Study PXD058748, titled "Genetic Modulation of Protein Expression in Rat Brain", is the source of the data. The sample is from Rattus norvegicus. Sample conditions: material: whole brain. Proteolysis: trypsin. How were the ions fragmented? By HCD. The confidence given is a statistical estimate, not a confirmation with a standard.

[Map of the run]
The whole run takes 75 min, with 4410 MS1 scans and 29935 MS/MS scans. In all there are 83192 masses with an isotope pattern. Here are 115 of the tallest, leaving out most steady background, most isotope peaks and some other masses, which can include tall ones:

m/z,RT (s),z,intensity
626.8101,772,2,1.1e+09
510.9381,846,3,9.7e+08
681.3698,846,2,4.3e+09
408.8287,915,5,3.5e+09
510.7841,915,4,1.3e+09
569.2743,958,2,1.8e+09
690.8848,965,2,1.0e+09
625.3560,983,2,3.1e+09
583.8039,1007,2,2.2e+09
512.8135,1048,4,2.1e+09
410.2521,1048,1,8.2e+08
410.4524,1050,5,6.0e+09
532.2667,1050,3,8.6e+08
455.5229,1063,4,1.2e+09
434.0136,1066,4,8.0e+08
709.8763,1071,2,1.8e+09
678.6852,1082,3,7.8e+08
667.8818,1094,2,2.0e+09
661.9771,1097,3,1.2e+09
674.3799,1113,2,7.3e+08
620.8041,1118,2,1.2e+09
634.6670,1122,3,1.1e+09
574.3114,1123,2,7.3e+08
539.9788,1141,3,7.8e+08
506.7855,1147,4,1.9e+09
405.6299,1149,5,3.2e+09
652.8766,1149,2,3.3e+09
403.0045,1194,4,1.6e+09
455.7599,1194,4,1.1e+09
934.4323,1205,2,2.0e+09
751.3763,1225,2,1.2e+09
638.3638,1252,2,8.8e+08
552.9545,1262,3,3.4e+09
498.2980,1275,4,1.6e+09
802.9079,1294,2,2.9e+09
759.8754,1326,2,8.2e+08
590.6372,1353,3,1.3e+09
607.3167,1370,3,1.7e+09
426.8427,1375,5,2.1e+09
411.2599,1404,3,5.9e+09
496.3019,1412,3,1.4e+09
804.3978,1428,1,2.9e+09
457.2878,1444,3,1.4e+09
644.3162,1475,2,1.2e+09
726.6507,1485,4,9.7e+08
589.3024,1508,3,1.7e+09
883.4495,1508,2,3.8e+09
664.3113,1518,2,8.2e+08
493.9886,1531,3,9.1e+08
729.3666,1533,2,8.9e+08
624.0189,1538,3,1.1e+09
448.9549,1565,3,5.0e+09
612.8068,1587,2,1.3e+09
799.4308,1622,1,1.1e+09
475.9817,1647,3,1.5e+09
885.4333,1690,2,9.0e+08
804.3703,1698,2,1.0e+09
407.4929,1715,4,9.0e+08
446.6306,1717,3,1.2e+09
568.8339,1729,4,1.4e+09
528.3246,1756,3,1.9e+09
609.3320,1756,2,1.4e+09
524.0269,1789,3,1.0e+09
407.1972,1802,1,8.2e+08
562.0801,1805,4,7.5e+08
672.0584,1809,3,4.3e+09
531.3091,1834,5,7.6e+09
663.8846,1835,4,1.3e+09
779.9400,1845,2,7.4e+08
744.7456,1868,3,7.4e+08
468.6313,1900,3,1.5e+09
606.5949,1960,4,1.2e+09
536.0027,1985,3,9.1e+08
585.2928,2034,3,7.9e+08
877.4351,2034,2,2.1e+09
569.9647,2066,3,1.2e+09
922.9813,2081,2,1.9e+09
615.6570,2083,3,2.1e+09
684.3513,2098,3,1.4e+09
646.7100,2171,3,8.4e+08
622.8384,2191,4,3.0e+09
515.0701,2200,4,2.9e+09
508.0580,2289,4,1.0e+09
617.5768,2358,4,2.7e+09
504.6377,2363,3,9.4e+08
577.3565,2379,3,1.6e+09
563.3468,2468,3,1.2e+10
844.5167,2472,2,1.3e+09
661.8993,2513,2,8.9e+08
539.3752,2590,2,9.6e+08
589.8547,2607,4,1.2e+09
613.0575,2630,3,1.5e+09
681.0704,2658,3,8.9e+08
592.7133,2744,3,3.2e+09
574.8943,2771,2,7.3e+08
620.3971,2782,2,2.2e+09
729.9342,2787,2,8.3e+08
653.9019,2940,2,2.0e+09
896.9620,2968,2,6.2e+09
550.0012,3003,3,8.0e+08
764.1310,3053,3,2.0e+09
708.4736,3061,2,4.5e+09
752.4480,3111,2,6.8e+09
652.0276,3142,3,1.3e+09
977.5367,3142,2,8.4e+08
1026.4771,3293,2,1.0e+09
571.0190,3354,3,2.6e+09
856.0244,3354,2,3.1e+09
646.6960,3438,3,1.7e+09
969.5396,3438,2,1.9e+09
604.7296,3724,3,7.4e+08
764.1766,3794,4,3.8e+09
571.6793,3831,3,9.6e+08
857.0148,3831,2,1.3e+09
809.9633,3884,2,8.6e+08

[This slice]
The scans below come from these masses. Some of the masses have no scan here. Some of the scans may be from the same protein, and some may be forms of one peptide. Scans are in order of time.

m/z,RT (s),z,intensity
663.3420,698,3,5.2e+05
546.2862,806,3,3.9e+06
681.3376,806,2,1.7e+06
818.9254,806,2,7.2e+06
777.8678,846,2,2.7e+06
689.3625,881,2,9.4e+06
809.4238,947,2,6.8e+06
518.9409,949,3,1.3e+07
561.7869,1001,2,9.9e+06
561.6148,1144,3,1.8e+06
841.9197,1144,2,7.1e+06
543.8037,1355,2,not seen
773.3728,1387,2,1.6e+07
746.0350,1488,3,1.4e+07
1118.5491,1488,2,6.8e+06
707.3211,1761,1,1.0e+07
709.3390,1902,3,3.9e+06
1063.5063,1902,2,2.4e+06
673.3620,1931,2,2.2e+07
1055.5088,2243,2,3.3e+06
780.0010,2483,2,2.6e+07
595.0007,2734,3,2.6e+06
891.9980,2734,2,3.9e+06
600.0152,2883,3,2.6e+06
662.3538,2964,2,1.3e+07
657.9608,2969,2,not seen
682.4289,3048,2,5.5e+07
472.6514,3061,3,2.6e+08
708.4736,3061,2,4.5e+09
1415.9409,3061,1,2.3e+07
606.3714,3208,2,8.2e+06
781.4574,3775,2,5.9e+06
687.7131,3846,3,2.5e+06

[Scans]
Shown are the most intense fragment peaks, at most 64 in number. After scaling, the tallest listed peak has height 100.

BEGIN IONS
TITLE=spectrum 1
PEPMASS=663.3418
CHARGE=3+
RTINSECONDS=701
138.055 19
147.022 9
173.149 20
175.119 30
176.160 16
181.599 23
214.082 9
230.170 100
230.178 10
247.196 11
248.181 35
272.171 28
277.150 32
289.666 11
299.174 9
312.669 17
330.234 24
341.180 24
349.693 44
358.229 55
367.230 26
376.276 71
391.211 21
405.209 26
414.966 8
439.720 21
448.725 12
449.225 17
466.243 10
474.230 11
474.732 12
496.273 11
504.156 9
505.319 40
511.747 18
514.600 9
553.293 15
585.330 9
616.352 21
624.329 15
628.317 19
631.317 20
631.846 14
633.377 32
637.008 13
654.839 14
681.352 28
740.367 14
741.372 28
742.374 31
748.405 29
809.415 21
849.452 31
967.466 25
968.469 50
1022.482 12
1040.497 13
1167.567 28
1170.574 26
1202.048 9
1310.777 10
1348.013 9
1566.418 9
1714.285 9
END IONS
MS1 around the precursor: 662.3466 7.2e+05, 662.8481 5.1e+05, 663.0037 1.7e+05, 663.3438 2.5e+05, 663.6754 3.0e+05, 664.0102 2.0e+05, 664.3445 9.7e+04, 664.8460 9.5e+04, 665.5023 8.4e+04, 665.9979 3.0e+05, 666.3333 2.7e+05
Sequence: [TMT6plex]-HEGAGQSSGVTDQEK[TMT6plex] (0.99)
Fragment assignments:
intact tag 230.170
y1 376.276
y2 505.319
b3^2 277.150
y3 633.377
y5 849.452
y4 748.405
b5 681.352
b6^2 405.209
b1 367.230
b5^2 341.180
b7-H2O^2 439.720
b6 809.415
y3-NH3 616.352
b9-H2O^2 511.747
b4^2 312.669
b4 624.329
b3 553.293
b9 1040.497
b7^2 448.725
b9-H2O 1022.482
b2 496.273

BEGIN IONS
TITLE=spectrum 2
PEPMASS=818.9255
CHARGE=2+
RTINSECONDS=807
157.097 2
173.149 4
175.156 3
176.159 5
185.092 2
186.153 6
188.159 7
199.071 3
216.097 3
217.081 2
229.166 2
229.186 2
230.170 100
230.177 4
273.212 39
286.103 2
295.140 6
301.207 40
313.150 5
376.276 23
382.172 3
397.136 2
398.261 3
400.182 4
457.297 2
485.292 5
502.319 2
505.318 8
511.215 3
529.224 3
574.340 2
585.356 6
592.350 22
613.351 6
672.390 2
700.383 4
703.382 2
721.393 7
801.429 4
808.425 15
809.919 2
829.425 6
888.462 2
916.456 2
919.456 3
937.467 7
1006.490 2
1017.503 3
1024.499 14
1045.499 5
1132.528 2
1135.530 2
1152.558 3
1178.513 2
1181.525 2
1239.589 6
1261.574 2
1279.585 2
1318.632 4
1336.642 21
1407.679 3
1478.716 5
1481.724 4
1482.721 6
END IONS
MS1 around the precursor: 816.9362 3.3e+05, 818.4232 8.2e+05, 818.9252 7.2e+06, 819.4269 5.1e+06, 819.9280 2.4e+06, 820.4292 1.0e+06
Sequence: [TMT6plex]-APSQSESESEK[TMT6plex] (0.99)
Fragment assignments:
intact tag 230.170
b1 301.207
a1 273.212
y1 376.276
y3 592.350
y10 1336.642
y5 808.425
y7 1024.499
y2 505.318
y6 937.467
y4 721.393
b4 613.351
internal PSQ-H2O 295.140
b6 829.425
a4 585.356
y9 1239.589
internal PSQ 313.150
b3 485.292
b8 1045.499
internal PSQS 400.182
y10-H2O 1318.632
b5 700.383
a6 801.429
y8 1152.558
internal SE-H2O 199.071
a8 1017.503
internal SQ 216.097
y6-H2O 919.456
b2 398.261
internal PSQSE 529.224
y4-H2O 703.382
b10 1261.574
internal PS-CO 157.097
y8-NH3 1135.530
a3 457.297
internal SE 217.081
b7 916.456
a5 672.390
p-H2O^2 809.919
b9 1132.528
a7 888.462
y3-H2O 574.340
y7-H2O 1006.490
internal PS 185.092

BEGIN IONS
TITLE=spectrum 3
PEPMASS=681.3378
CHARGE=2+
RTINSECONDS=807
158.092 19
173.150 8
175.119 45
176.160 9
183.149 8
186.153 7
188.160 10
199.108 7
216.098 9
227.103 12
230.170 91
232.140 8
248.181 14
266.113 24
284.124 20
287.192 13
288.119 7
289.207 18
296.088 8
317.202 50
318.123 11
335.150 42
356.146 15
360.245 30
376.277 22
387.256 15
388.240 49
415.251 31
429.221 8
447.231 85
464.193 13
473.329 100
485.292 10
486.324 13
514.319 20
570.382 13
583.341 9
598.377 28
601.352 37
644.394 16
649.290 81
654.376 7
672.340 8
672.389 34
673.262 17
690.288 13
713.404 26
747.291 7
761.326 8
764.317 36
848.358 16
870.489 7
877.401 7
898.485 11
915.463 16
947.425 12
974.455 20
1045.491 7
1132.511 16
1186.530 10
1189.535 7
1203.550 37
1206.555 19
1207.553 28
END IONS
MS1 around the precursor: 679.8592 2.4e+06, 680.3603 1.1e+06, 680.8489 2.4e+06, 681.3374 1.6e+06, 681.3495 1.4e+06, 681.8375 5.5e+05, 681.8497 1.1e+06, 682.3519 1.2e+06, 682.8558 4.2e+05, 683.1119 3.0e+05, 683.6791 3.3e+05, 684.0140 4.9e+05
Sequence: [TMT6plex]-GQVSAPEEC[Carbamidomethyl]R (0.99)
Fragment assignments:
intact tag 230.170
y1 175.119
y2 335.150
b4 601.352
b5 672.389
b2 415.251
b3 514.319
y1-NH3 158.092
y5-NH3 673.262
y7 848.358
a5 644.394
a2 387.256
internal PEE 356.146
a3 486.324
y3 464.193
b1 287.192
y5 690.288
y8 947.425
b7 898.485
y2-NH3 318.123
b4-H2O 583.341
p-H2O^2 672.340
y6 761.326
a7 870.489
b5-H2O 654.376

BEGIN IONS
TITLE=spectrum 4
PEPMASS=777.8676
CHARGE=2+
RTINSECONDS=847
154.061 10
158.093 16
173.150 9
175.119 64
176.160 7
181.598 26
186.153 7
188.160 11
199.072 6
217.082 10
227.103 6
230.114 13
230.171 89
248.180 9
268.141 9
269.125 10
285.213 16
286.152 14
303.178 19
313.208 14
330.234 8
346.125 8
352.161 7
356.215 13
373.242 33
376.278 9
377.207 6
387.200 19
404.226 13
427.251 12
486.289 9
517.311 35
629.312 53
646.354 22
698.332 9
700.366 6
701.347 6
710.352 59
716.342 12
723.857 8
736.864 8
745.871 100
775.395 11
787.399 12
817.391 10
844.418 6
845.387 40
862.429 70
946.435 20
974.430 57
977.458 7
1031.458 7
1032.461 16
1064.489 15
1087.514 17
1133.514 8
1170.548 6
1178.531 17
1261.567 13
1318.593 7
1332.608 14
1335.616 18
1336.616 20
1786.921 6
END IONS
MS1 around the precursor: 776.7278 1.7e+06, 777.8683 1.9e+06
Sequence: [TMT6plex]-M[Oxidation]NSDSEELTQR (0.99)
Fragment assignments:
p-CH4SO^2 745.871
intact tag 230.171
y7 862.429
y1 175.119
b7-CH4SO 974.430
b4-CH4SO 629.312
b6-CH4SO 845.387
y4 517.311
y5 646.354
y2 303.178
y3-NH3 387.200
y10 1178.531
b8-CH4SO 1087.514
y1-NH3 158.093
y9 1064.489
y2-NH3 286.152
y3 404.226
b5-CH4SO 716.342
b2-CH4SO 427.251
y6 775.395
internal SEE 346.125
y8 977.458
y7-H2O 844.418
b1 377.207

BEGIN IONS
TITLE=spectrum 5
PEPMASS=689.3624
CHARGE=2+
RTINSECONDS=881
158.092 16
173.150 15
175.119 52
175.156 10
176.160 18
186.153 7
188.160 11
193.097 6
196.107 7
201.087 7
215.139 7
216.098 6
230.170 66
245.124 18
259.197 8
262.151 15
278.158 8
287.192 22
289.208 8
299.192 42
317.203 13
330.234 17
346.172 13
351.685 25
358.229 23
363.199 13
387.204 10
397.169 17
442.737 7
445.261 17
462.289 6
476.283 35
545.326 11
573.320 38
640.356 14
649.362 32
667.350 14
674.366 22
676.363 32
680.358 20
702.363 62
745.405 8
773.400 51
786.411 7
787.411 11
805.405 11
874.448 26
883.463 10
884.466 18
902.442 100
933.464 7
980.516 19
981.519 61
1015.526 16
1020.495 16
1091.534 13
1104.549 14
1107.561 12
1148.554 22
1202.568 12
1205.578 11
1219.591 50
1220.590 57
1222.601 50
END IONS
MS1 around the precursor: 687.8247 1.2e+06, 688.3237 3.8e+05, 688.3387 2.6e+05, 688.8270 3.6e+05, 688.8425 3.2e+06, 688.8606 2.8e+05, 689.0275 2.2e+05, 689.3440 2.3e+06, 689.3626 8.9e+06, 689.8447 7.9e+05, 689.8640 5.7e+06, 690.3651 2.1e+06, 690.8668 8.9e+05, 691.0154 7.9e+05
Sequence: [TMT6plex]-GASQEAEITSR (0.99)
Fragment assignments:
b7 902.442
intact tag 230.170
b5 702.363
y1 175.119
b6 773.400
b4 573.320
y4 476.283
y6 676.363
a7 874.448
b2 358.229
b1 287.192
a5 674.366
p-H2O^2 680.358
y2-NH3 245.124
b3 445.261
a2 330.234
b8 1015.526
y9 1020.495
y1-NH3 158.092
y2 262.151
y3 363.199
y3-NH3 346.172
y10 1091.534
a4 545.326
y7 805.405
a6 745.405
a1 259.197
internal IT 215.139
y8 933.464
internal EA 201.087
internal SQ 216.098

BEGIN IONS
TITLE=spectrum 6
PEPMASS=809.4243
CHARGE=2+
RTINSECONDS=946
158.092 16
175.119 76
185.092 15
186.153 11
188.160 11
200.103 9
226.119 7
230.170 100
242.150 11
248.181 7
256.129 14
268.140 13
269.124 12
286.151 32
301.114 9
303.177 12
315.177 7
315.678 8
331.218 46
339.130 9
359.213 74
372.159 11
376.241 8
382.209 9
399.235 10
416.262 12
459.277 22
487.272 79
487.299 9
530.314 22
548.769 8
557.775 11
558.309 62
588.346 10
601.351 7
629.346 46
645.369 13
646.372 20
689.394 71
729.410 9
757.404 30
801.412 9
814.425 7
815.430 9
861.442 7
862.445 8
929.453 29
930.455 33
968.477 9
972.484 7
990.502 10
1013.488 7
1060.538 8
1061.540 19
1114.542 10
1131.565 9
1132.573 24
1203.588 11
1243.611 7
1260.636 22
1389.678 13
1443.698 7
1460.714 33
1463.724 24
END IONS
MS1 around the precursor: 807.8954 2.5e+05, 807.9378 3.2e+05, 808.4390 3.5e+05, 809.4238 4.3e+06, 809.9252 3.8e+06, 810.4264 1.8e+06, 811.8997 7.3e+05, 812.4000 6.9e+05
Sequence: [TMT6plex]-EQAAQGDTTALQR (0.99)
Fragment assignments:
intact tag 230.170
b2 487.272
y1 175.119
b1 359.213
y6 689.394
b3 558.309
a1 331.218
b4 629.346
b7 iso1 930.455
y2-NH3 286.151
b5 757.404
b7 929.453
a2 459.277
a3 530.314
y1-NH3 158.092
y3 416.262
y2 303.177
y11-NH3^2 557.775
internal LQ 242.150
y3-NH3 399.235
y5 588.346
a5 729.410
y4 487.299
internal QGD 301.114
internal QA 200.103
y10 1060.538
y8 iso1 862.445
y9-NH3 972.484
y8 861.442
a4 601.351
b6 814.425

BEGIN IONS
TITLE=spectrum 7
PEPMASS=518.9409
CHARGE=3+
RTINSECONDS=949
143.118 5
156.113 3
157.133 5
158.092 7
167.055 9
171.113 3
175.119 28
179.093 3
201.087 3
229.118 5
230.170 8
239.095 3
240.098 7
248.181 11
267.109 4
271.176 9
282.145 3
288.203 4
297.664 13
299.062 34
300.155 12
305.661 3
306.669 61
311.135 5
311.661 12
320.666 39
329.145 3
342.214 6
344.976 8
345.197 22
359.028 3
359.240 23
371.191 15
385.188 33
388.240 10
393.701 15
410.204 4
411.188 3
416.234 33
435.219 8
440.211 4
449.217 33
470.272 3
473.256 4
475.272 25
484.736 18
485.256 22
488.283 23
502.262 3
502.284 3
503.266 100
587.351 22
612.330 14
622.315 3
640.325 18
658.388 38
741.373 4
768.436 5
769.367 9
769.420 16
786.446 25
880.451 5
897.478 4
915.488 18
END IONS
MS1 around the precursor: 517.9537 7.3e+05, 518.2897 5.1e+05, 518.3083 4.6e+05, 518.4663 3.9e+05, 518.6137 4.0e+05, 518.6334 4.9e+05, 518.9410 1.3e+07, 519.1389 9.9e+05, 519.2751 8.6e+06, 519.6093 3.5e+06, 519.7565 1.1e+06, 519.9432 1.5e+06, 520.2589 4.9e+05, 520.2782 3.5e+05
Sequence: [TMT6plex]-DASHEQAVEAIR (0.99)
Fragment assignments:
b3 503.266
b4^2 320.666
y6 658.388
b6^2 449.217
b5^2 385.188
b2 416.234
y1 175.119
y7 786.446
a3 475.272
y4 488.283
y3 359.240
y5 587.351
b1 345.197
b3-H2O 485.256
b7^2 484.736
b4 640.325
y8 915.488
y7-NH3 769.420
internal AVEA 371.191
a4 612.330
b4-H2O^2 311.661
internal AVE 300.155
a2 388.240
b5 769.367
y2-NH3 271.176
intact tag 230.170
y1-NH3 158.092
y3-NH3 342.214
internal EQA-H2O 311.135
internal VE 229.118
y7-H2O 768.436
internal AV-CO 143.118
y2 288.203
b6-H2O^2 440.211
y8-H2O 897.478
internal HE 267.109
a5 741.373
b4-H2O 622.315
y4-H2O 470.272
internal AV 171.113
internal EQA 329.145
internal AVE-H2O 282.145
internal EA 201.087

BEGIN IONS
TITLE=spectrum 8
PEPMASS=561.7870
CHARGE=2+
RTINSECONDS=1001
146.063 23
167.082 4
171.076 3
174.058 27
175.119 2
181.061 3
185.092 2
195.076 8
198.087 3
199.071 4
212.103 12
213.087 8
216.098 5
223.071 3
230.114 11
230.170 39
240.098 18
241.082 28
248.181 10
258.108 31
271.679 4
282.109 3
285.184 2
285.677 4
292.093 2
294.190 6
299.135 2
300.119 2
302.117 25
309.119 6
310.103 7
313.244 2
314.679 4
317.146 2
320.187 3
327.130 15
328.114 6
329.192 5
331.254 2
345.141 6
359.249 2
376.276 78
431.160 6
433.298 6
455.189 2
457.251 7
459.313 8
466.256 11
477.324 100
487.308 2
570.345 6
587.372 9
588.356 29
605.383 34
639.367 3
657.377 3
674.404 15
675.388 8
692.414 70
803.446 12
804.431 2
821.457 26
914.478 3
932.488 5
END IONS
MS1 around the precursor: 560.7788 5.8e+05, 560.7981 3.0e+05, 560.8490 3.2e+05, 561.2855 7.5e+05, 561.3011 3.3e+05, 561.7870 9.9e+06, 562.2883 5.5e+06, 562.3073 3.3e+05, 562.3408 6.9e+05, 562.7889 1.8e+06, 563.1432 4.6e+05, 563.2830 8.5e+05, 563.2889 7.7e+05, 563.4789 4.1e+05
Sequence: [Acetyl]-MQESQTK[TMT6plex] (0.99)
Fragment assignments:
y2 477.324
y1 376.276
y4 692.414
intact tag 230.170
y3 605.383
internal QE 258.108
y3-NH3 588.356
b1 174.058
y5 821.457
b2 302.117
a1 146.063
internal QE-H2O 240.098
internal QES-H2O 327.130
y4-H2O 674.404
internal QT-H2O 212.103
y5-H2O 803.446
internal QT 230.114
y6-H2O^2 466.256
y3-H2O 587.372
y2-H2O 459.313
y4-NH3 675.388
internal QES 345.141
b3 431.160
y6-NH3 932.488
internal SQ 216.098
internal SQ-H2O 198.087
internal SQT-H2O 299.135
internal SQT 317.146
y5-NH3 804.431
y1-NH3 359.249

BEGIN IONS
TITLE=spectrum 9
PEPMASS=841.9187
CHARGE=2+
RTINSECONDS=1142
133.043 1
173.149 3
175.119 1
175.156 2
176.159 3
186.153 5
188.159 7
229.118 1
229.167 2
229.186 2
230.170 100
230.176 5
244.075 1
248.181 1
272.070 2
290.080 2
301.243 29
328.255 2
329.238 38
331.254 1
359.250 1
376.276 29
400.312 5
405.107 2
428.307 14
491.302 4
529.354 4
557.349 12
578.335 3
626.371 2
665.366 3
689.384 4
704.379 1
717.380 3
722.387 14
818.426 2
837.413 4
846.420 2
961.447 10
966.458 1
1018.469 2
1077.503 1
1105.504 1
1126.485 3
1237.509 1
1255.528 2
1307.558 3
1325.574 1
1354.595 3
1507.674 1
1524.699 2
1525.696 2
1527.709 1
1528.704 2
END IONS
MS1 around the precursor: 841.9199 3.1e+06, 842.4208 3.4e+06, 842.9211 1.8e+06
Sequence: [TMT6plex]-VVEC[Carbamidomethyl]EDGSSDK[TMT6plex] (0.99)
Fragment assignments:
intact tag 230.170
b1 329.238
a1 301.243
y1 376.276
b2 428.307
y5 722.387
b3 557.349
b6 961.447
a2 400.312
a4 689.384
a3 529.354
y2 491.302
y6 837.413
b4 717.380
y3 578.335
y8 1126.485
b10 1307.558
y10 1354.595
y4 665.366
a5 818.426
internal C[Carbamidomethyl]ED 405.107
b7 1018.469
b5 846.420
internal EC[Carbamidomethyl] 290.080
y9 1255.528
internal EC[Carbamidomethyl]-H2O 272.070
y7 966.458
a8 1077.503
imm C(cam) 133.043
y9-H2O 1237.509
internal VE 229.118
b8 1105.504
y5-H2O 704.379
y1-NH3 359.250

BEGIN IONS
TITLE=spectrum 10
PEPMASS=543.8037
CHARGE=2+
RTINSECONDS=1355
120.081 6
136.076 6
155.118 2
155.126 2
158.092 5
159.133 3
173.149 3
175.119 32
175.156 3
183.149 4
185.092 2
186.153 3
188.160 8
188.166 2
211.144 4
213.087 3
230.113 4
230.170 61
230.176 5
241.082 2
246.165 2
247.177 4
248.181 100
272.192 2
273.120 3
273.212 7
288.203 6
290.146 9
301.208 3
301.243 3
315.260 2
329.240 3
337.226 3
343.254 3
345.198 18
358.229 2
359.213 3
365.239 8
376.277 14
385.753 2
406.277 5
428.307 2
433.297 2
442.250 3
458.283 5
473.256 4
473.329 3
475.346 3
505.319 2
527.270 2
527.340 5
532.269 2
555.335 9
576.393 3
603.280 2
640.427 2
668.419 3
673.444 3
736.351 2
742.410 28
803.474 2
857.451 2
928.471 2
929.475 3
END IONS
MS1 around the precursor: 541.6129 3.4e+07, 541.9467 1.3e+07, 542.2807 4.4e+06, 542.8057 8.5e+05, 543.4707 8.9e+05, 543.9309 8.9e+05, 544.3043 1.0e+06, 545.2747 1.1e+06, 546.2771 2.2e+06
Sequence: [TMT6plex]-LDPELDR (0.35)
Fragment assignments:
intact tag 230.170
y1 175.119
y2 290.146
b3 555.335
y1-NH3 158.092
a3 527.340
b2 458.283
y2-NH3 273.120
b1 343.254
a1 315.260
y4 532.269

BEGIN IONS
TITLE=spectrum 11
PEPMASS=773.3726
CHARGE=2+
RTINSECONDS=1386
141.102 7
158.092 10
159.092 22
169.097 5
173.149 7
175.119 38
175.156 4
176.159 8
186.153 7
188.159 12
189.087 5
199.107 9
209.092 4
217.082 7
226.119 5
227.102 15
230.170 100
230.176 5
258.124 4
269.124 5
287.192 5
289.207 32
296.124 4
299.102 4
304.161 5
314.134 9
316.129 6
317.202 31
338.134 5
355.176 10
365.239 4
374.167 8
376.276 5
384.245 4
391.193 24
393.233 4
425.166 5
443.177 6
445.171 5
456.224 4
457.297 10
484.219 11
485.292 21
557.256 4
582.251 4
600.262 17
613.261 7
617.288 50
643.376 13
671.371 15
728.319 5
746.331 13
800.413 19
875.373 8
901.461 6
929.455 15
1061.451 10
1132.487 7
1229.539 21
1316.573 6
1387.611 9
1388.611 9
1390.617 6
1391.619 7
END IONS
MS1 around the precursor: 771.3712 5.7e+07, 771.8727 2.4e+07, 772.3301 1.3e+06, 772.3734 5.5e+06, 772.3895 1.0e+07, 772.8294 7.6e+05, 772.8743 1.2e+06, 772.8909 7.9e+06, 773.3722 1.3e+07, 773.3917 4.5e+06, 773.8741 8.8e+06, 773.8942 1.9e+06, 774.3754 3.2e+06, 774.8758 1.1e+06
Sequence: [TMT6plex]-SPAWEEPESER (0.99)
Fragment assignments:
intact tag 230.170
y5 617.288
y1 175.119
a1 289.207
b1 317.202
y3 391.193
imm W 159.092
b3 485.292
y10 1229.539
b5 800.413
y5-NH3 600.262
b4 671.371
b6 929.455
internal EP 227.102
a4 643.376
y6 746.331
internal PAWE 484.219
a3 457.297
y8 1061.451
y1-NH3 158.092
internal PAW 355.176
internal PES 314.134
internal EP-CO 199.107
y7 875.373
y3-NH3 374.167
y9 1132.487
internal ES 217.082
internal PA-CO 141.102
internal PAWEE 613.261
internal WE 316.129
internal EPES 443.177
a6 901.461
internal PA 169.097
internal WEE 445.171
internal ES-CO 189.087
y2 304.161
y6-H2O 728.319
internal AW 258.124
internal PES-H2O 296.124
internal EP-H2O 209.092

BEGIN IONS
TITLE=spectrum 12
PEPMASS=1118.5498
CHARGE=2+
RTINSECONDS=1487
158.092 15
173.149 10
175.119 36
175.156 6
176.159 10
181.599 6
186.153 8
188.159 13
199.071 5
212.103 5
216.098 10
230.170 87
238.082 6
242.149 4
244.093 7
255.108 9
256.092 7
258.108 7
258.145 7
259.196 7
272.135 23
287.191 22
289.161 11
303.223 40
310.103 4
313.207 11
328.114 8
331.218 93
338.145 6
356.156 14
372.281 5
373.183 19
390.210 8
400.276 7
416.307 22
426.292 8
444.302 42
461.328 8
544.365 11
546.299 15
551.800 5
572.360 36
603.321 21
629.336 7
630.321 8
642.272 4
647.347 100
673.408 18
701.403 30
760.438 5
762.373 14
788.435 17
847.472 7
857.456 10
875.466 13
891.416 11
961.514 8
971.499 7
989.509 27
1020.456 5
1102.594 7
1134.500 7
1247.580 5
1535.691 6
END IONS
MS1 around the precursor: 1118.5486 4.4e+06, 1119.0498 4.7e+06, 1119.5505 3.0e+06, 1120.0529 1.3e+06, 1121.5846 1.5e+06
Sequence: [TMT6plex]-TIQESSNLNEEDTGVTNR (0.99)
Fragment assignments:
y6 647.347
b1 331.218
intact tag 230.170
b2 444.302
a1 303.223
y1 175.119
b3 572.360
b4 701.403
b7 989.509
y2-NH3 272.135
a2 416.307
y3-NH3 373.183
a4 673.408
b5 788.435
y5 546.299
y1-NH3 158.092
y7 762.373
b6 875.466
y2 289.161
y8 891.416
a3 544.365
internal TN 216.098
b6-H2O 857.456
y3 390.210
y6-NH3 630.321
b2-H2O 426.292
a7 961.514
b8 1102.594
y10 1134.500
internal QE 258.108
internal NE 244.093
y6-H2O 629.336
b7-H2O 971.499
a6 847.472
internal TGV 258.145
y14 1535.691
a5 760.438
y11 1247.580
y9 1020.456
internal IQ 242.149

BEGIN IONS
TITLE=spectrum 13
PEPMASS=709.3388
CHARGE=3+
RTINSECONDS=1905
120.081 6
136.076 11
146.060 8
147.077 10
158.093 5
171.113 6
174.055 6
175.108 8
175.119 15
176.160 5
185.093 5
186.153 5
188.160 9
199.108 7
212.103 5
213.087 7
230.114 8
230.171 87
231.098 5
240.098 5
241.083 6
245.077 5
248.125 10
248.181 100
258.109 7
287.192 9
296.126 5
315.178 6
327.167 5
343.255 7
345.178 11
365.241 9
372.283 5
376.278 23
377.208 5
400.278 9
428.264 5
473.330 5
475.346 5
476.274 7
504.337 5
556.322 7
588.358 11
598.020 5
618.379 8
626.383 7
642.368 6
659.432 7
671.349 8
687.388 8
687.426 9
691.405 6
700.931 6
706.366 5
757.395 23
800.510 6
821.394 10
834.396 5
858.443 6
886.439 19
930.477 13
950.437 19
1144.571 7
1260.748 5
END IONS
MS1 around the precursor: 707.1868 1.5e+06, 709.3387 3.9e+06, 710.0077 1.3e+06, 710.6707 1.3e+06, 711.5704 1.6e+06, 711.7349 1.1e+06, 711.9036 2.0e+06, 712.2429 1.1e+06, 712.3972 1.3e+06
Sequence: [TMT6plex]-M[Oxidation]VTEDEITQTESTAPTQ (0.90)
Fragment assignments:
intact tag 230.171
b5-CH4SO 757.395
b6 950.437
b6-CH4SO 886.439
y3 345.178
y2 248.125
y1 147.077
b5 821.394
y2-H2O 230.114
b2 476.274
b4-CH4SO 642.368
y3-H2O 327.167
b4 706.366
b1 377.208
y2-NH3 231.098

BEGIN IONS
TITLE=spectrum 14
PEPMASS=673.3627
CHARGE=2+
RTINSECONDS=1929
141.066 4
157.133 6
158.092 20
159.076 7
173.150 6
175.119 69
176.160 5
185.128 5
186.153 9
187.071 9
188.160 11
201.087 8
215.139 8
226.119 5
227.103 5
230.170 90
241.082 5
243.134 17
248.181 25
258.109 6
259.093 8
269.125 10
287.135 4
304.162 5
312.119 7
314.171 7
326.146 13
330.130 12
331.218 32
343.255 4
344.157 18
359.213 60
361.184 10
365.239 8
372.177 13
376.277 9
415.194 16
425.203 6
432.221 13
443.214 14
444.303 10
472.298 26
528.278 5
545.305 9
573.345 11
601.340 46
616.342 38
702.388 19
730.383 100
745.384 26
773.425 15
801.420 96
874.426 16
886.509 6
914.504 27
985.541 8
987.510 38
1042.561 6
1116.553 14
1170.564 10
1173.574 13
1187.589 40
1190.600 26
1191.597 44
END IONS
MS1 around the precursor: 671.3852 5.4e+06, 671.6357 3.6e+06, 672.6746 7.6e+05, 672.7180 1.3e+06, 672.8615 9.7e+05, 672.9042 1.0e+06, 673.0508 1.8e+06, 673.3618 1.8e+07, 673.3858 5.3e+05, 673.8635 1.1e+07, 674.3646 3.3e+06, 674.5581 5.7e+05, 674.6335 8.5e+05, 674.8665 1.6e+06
Sequence: [TMT6plex]-ELEEALAGER (0.99)
Fragment assignments:
b4 730.383
b5 801.420
intact tag 230.170
y1 175.119
b1 359.213
b3 601.340
y9 987.510
y6 616.342
a1 331.218
b6 914.504
b2 472.298
y7 745.384
y1-NH3 158.092
a4 702.388
y3-NH3 344.157
internal LE 243.134
y8 874.426
y4-NH3 415.194
a5 773.425
internal LEEA 443.214
y4 432.221
internal LEE 372.177
internal EEA 330.130
a3 573.345
y3 361.184
a2 444.303
y5 545.305
internal GE 187.071
b7 985.541
internal EE 259.093
internal LE-CO 215.139
internal EA 201.087
internal EAL 314.171
internal EEA-H2O 312.119
internal GE-CO 159.076
b8 1042.561
a6 886.509
internal AL-CO 157.133
internal AGE 258.109
y2 304.162
internal EE-H2O 241.082
internal AL 185.128
y5-NH3 528.278
y2-NH3 287.135

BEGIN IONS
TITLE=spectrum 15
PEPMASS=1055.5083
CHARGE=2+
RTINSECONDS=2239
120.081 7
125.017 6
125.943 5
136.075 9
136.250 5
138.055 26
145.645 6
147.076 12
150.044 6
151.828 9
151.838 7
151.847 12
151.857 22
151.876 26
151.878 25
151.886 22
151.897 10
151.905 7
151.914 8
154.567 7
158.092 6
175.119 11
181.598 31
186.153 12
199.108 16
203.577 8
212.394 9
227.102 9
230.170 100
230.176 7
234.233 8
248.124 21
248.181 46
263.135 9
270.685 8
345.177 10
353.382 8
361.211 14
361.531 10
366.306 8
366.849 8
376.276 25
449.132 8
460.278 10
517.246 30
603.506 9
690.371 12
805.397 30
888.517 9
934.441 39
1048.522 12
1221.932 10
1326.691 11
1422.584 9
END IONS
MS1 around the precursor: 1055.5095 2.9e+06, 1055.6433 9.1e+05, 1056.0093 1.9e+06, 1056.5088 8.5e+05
Relative to scan 13, this peptide measures about 15.99 Da lighter. Shared peaks include that scan's y1, y2 and y3. Moved by the same mass: that scan's b1 to 361.211, b2 to 460.278, b4 to 690.371, b5 to 805.397, b6 to 934.441.
Sequence: [TMT6plex]-MVTEDEITQTESTAPTQ (0.99)
Fragment assignments:
intact tag 230.170
b6 934.441
b5 805.397
y2 248.124
b1 361.211
y1 147.076
b4 690.371
y3 345.177
b2 460.278

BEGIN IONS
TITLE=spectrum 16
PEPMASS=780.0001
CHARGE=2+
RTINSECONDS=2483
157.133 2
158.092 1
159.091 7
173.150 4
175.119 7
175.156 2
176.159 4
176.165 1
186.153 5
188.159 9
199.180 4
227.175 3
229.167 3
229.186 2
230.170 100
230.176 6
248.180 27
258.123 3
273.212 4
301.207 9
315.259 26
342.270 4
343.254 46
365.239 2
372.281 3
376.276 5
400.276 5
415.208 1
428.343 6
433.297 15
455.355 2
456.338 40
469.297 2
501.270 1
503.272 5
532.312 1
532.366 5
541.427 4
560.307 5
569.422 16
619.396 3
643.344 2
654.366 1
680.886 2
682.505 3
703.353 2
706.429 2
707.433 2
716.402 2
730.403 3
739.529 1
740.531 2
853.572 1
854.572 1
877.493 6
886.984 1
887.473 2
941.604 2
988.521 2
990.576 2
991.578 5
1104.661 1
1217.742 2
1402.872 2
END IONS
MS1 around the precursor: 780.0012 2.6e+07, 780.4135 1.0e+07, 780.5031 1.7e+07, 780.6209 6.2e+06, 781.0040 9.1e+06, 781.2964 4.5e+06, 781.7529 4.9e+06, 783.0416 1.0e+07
Sequence: [TMT6plex]-ILIIGNSSVGK[TMT6plex] (0.35); or [TMT6plex]-LLIIGNSSVGK[TMT6plex] (0.30); or [TMT6plex]-LLLIGNSSVGK[TMT6plex] (0.30)
Leucine and isoleucine cannot be told apart here.
Fragment assignments, taking the likeliest candidate:
intact tag 230.170
b1 343.254
b2 456.338
a1 315.259
b3 569.422
y2 433.297
a2 428.343
y7 877.493
y3 532.366
y1 376.276
internal LI-CO 199.180
a3 541.427
y4 619.396
b4 682.505
internal LI 227.175
y8 990.576
y5 706.429
b6 iso1 854.572
b5 739.529
b6 853.572

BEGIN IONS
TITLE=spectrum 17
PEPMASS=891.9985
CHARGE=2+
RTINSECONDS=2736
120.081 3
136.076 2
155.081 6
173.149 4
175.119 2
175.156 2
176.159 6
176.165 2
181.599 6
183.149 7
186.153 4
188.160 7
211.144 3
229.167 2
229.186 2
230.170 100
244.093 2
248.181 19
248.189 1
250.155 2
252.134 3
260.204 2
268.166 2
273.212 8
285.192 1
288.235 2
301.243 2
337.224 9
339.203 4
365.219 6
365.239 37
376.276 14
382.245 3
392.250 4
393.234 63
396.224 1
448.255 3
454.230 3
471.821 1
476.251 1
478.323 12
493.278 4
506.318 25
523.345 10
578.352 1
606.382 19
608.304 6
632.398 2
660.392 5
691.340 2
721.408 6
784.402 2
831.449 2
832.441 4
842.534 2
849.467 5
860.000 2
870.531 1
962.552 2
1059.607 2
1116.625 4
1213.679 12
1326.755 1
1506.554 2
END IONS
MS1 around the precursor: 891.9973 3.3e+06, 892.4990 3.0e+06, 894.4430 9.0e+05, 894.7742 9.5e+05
Sequence: [TMT6plex]-YLPGPLQDM[Oxidation]FK[TMT6plex] (0.98)
Fragment assignments:
intact tag 230.170
b1 393.234
a1 365.239
b2 506.318
y3-CH4SO 606.382
y1 376.276
a2 478.323
y9-CH4SO 1213.679
y2 523.345
internal LPGP 365.219
y4-CH4SO 721.408
internal PGPLQD 608.304
b4 660.392
y5-CH4SO 849.467
y8-CH4SO 1116.625
internal PGPLQ 493.278
internal PLQ 339.203
internal PGP 252.134
imm F 120.081
internal PLQD 454.230
y7-CH4SO 1059.607
a6 842.534
internal LPG 268.166
imm Y 136.076
p-CH4SO^2 860.000
y6-CH4SO 962.552
a4 632.398
b6 870.531
y10-CH4SO 1326.755
internal GPLQ 396.224

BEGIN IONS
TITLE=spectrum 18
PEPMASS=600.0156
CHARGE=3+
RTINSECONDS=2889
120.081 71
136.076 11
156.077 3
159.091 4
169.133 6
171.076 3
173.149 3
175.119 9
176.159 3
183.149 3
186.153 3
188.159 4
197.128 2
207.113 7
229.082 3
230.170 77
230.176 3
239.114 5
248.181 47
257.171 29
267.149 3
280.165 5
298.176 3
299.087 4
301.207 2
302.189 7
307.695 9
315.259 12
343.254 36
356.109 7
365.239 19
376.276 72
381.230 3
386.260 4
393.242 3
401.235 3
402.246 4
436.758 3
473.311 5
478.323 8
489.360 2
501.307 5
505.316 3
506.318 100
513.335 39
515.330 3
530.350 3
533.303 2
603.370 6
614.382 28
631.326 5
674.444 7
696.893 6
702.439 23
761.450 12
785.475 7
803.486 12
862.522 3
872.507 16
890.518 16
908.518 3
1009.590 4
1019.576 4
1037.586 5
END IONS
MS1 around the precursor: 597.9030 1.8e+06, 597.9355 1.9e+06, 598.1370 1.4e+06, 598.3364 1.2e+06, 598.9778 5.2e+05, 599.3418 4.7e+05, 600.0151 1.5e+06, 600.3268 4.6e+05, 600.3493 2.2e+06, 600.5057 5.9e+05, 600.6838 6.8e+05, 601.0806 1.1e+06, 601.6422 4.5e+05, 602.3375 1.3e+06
Sequence: [TMT6plex]-LYPVTSFFTHK[TMT6plex] (0.99)
Fragment assignments:
b2 506.318
intact tag 230.170
y1 376.276
imm F 120.081
y2 513.335
b1 343.254
y2^2 257.171
y3 614.382
b4 702.439
b6-H2O 872.507
b6 890.518
a1 315.259
b5 803.486
y4 761.450
imm Y 136.076
y3^2 307.695
a2 478.323
b5-H2O 785.475
a4 674.444
b3 603.370
internal PV-CO 169.133
internal PVT-H2O 280.165
b7 1037.586
internal TH 239.114
b7-H2O 1019.576
a7 1009.590
y4^2 381.230
a6 862.522
internal PVT 298.176
y5 908.518
internal PV 197.128

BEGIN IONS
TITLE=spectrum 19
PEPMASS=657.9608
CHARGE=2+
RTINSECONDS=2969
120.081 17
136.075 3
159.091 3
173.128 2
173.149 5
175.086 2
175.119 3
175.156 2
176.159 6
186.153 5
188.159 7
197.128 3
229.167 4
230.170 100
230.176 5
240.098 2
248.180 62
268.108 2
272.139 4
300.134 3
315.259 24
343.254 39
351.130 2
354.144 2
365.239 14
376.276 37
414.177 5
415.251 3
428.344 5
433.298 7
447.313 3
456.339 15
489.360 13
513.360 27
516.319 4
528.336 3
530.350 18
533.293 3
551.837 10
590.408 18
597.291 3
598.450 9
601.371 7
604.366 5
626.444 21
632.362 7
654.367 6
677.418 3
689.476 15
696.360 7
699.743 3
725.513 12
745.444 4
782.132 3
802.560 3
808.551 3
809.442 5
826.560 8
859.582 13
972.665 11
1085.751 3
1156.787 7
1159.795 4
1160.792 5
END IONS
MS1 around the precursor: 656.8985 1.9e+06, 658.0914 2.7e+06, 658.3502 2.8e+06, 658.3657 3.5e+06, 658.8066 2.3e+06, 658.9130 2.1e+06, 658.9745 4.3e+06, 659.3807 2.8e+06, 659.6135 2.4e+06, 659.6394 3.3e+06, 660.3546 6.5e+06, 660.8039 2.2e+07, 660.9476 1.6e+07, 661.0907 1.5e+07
Sequence: [TMT6plex]-LIGIVTLK[TMT6plex] (0.99)
Fragment assignments:
intact tag 230.170
b1 343.254
y1 376.276
b3 513.360
a1 315.259
b4 626.444
y3 590.408
b2 456.339
y4 689.476
y2 489.360
y6 859.582
b5 725.513
y7 972.665
a4 598.450
b6 826.560
a2 428.344
b6-H2O 808.551
y5 802.560

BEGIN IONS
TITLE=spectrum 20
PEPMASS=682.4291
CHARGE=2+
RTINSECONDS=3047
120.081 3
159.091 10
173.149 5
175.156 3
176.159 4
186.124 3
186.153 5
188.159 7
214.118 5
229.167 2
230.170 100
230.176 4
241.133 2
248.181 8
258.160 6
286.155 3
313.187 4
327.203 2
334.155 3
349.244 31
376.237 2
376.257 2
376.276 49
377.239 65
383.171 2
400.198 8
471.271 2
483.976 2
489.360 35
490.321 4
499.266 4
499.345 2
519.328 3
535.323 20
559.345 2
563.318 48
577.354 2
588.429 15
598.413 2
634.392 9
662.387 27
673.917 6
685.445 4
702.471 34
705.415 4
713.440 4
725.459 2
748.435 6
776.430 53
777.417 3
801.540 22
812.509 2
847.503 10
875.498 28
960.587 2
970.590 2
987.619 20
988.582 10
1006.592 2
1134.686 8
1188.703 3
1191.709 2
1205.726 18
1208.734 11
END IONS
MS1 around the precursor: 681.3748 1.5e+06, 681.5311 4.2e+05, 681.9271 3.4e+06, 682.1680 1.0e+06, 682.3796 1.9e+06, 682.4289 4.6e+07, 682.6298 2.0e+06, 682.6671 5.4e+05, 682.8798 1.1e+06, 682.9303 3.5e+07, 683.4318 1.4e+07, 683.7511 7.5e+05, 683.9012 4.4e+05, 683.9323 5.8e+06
Sequence: [TMT6plex]-FWVNVIK[TMT6plex] (0.99)
Fragment assignments:
intact tag 230.170
b1 377.239
b4 776.430
y1 376.276
b2 563.318
y2 489.360
y4 702.471
a1 349.244
b5 875.498
b3 662.387
y5 801.540
a2 535.323
y6 987.619
y3 588.429
a5 847.503
b6 988.582
imm W 159.091
a3 634.392
internal WVN 400.198
a4 748.435
internal WV-CO 258.160
p-NH3^2 673.917
internal VN 214.118
y4-NH3 685.445
internal WVNV 499.266
internal VNV 313.187
internal VN-CO 186.124
internal WV 286.155
imm F 120.081
a6 960.587
internal NVI 327.203

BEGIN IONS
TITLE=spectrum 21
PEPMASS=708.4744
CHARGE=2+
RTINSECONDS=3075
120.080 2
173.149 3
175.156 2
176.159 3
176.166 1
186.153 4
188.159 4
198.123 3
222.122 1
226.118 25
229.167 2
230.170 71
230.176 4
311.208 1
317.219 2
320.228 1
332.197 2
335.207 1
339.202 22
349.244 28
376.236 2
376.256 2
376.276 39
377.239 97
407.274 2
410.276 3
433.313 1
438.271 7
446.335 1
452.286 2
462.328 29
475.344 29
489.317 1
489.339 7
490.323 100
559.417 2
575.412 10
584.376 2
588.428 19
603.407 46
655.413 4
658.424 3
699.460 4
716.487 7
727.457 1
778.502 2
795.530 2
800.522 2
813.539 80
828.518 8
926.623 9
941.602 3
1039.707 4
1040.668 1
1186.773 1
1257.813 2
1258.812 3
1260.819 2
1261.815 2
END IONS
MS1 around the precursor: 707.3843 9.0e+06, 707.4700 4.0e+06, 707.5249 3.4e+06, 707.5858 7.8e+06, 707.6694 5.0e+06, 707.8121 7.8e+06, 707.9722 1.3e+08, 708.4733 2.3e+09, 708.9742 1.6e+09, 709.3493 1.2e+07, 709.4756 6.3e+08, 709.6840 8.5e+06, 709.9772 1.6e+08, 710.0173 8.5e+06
Sequence: [TMT6plex]-FIIPQIVK[TMT6plex] (0.99)
Fragment assignments:
b2 490.323
b1 377.239
y5 813.539
intact tag 230.170
b3 603.407
y1 376.276
y2 475.344
a2 462.328
a1 349.244
internal PQ 226.118
internal IPQ 339.202
y3 588.428
a3 575.412
y6 926.623
b5 828.518
y4 716.487
internal PQIV 438.271
y7 1039.707
internal PQ-CO 198.123
b6 941.602
internal IIPQ 452.286
y5^2 407.274
a5 800.522
imm F 120.080
b7 1040.668

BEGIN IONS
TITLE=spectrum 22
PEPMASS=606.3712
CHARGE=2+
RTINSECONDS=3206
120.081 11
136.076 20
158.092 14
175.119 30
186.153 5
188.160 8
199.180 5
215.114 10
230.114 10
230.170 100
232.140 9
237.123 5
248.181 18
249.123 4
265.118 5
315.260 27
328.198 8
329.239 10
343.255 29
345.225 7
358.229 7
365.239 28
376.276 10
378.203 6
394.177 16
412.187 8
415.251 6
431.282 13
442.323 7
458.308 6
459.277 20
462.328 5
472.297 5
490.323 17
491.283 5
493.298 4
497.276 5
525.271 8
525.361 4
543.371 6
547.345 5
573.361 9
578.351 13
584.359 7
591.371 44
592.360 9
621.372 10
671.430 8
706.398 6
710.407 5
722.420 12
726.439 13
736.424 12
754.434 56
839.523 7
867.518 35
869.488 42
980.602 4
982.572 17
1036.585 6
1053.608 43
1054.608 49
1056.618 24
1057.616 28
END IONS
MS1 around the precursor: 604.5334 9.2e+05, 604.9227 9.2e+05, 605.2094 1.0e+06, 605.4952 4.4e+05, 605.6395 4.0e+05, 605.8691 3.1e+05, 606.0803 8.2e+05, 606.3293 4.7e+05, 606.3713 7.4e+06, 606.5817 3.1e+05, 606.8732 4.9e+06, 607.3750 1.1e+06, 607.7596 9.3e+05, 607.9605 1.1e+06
Sequence: [TMT6plex]-IFTYLIGR (0.99)
Fragment assignments:
intact tag 230.170
b4 754.434
b3 591.371
y7 869.488
b5 867.518
y1 175.119
b1 343.255
a1 315.260
imm Y 136.076
b2 490.323
internal FTY-H2O 394.177
y1-NH3 158.092
a4 726.439
y6 722.420
b4-H2O 736.424
imm F 120.081
y5 621.372
y2-NH3 215.114
y2 232.140
b3-H2O 573.361
internal FTYL 525.271
internal FTY 412.187
y3-NH3 328.198
y3 345.225
a5 839.523
internal TYL 378.203
y4 458.308
internal TY 265.118
a2 462.328
internal TYLI 491.283
internal TY-CO 237.123
b6 980.602
internal FT 249.123

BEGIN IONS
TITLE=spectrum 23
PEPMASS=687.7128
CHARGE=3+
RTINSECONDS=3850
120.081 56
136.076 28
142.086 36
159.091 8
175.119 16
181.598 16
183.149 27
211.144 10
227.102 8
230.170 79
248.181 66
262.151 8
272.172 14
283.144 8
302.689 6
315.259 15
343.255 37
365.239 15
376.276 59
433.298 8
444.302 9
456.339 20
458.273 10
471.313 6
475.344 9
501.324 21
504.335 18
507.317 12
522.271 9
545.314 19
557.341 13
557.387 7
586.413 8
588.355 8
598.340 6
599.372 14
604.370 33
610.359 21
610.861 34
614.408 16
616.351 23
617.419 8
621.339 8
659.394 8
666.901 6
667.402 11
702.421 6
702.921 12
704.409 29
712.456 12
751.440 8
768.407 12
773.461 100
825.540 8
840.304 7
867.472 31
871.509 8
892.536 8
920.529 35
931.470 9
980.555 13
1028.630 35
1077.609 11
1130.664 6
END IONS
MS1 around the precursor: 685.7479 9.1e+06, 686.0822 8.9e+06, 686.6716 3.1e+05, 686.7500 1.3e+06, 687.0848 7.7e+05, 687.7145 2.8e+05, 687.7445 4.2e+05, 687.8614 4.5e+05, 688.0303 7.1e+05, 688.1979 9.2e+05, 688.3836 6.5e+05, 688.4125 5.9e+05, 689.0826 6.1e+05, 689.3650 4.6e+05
Sequence: [TMT6plex]-IITTDFPLYFVIM[Oxidation]SR (0.99)
Fragment assignments:
b5 773.461
intact tag 230.170
imm F 120.081
b1 343.255
b6 920.529
y7-CH4SO 867.472
y6-CH4SO 704.409
imm Y 136.076
b2 456.339
y1 175.119
a1 315.259
y8-CH4SO 980.555
y5-CH4SO 557.341
y6 768.407
y9-CH4SO 1077.609
y4-CH4SO 458.273
y4 522.271
y7 931.470
a6 892.536
y2 262.151
y5 621.339
b3 557.387
b8 1130.664

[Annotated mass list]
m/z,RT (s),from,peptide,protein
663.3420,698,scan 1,[TMT6plex]-HEGAGQSSGVTDQEK[TMT6plex],Cnot10
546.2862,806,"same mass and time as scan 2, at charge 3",[TMT6plex]-APSQSESESEK[TMT6plex],Mpdz
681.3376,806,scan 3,[TMT6plex]-GQVSAPEEC[Carbamidomethyl]R,Unc80
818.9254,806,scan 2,[TMT6plex]-APSQSESESEK[TMT6plex],Mpdz
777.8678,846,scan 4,[TMT6plex]-M[Oxidation]NSDSEELTQR,Utrn
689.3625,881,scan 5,[TMT6plex]-GASQEAEITSR,Mpdz
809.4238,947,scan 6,[TMT6plex]-EQAAQGDTTALQR,Utrn
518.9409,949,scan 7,[TMT6plex]-DASHEQAVEAIR,Mpdz
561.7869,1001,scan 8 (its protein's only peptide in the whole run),[Acetyl]-MQESQTK[TMT6plex],Arfgef2 (rests on one peptide)
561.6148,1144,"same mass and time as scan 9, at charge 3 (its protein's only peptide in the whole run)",[TMT6plex]-VVEC[Carbamidomethyl]EDGSSDK[TMT6plex],Fam169a (rests on one peptide)
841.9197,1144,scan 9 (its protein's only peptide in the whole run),[TMT6plex]-VVEC[Carbamidomethyl]EDGSSDK[TMT6plex],Fam169a (rests on one peptide)
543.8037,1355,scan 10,[TMT6plex]-LDPELDR (only a guess),"Unc80, if the peptide is right"
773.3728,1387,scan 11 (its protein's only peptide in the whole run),[TMT6plex]-SPAWEEPESER,Dgkh (rests on one peptide)
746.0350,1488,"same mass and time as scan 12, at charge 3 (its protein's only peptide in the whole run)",[TMT6plex]-TIQESSNLNEEDTGVTNR,Arhgap21 (rests on one peptide)
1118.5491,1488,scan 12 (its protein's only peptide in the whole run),[TMT6plex]-TIQESSNLNEEDTGVTNR,Arhgap21 (rests on one peptide)
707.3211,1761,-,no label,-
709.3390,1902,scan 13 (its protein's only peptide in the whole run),[TMT6plex]-M[Oxidation]VTEDEITQTESTAPTQ,Mrpl39 (rests on one peptide)
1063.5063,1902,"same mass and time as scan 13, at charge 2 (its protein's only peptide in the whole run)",[TMT6plex]-M[Oxidation]VTEDEITQTESTAPTQ,Mrpl39 (rests on one peptide)
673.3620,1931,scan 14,[TMT6plex]-ELEEALAGER,a variant or close relative of Lmna
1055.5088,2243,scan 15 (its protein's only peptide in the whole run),[TMT6plex]-MVTEDEITQTESTAPTQ,Mrpl39 (rests on one peptide)
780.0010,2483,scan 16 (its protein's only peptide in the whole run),[TMT6plex]-ILIIGNSSVGK[TMT6plex] (I or L uncertain),Rab3a (or a close relative) (rests on one peptide)
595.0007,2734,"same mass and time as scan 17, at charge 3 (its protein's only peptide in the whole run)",[TMT6plex]-YLPGPLQDM[Oxidation]FK[TMT6plex],Cplx1 (or a close relative) (rests on one peptide)
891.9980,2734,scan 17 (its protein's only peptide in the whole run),[TMT6plex]-YLPGPLQDM[Oxidation]FK[TMT6plex],Cplx1 (or a close relative) (rests on one peptide)
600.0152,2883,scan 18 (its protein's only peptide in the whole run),[TMT6plex]-LYPVTSFFTHK[TMT6plex],Pdpr (rests on one peptide)
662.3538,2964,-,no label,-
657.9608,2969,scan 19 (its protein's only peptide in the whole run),[TMT6plex]-LIGIVTLK[TMT6plex],Clcn2 (rests on one peptide)
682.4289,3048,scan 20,[TMT6plex]-FWVNVIK[TMT6plex],Plxna1
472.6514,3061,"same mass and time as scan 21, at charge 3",[TMT6plex]-FIIPQIVK[TMT6plex],Ldhb
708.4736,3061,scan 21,[TMT6plex]-FIIPQIVK[TMT6plex],Ldhb
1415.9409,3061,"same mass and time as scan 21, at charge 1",[TMT6plex]-FIIPQIVK[TMT6plex],Ldhb
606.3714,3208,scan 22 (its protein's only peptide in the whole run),[TMT6plex]-IFTYLIGR,Cacna2d3 (rests on one peptide)
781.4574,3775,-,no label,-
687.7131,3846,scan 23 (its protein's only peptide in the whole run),[TMT6plex]-IITTDFPLYFVIM[Oxidation]SR,Ank1 (rests on one peptide)

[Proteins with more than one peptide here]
- Scans 2, 5 and 7: 3 peptides of Multiple PDZ domain protein (Mpdz, O55164). These scans cover residues 463-473, 1205-1216 and 1268-1278 of its 2054 residues.
- Scans 4 and 6: 2 peptides of Utrophin (Utrn, G3V7L1). These scans cover residues 610-620 and 1042-1054 of its 3419 residues.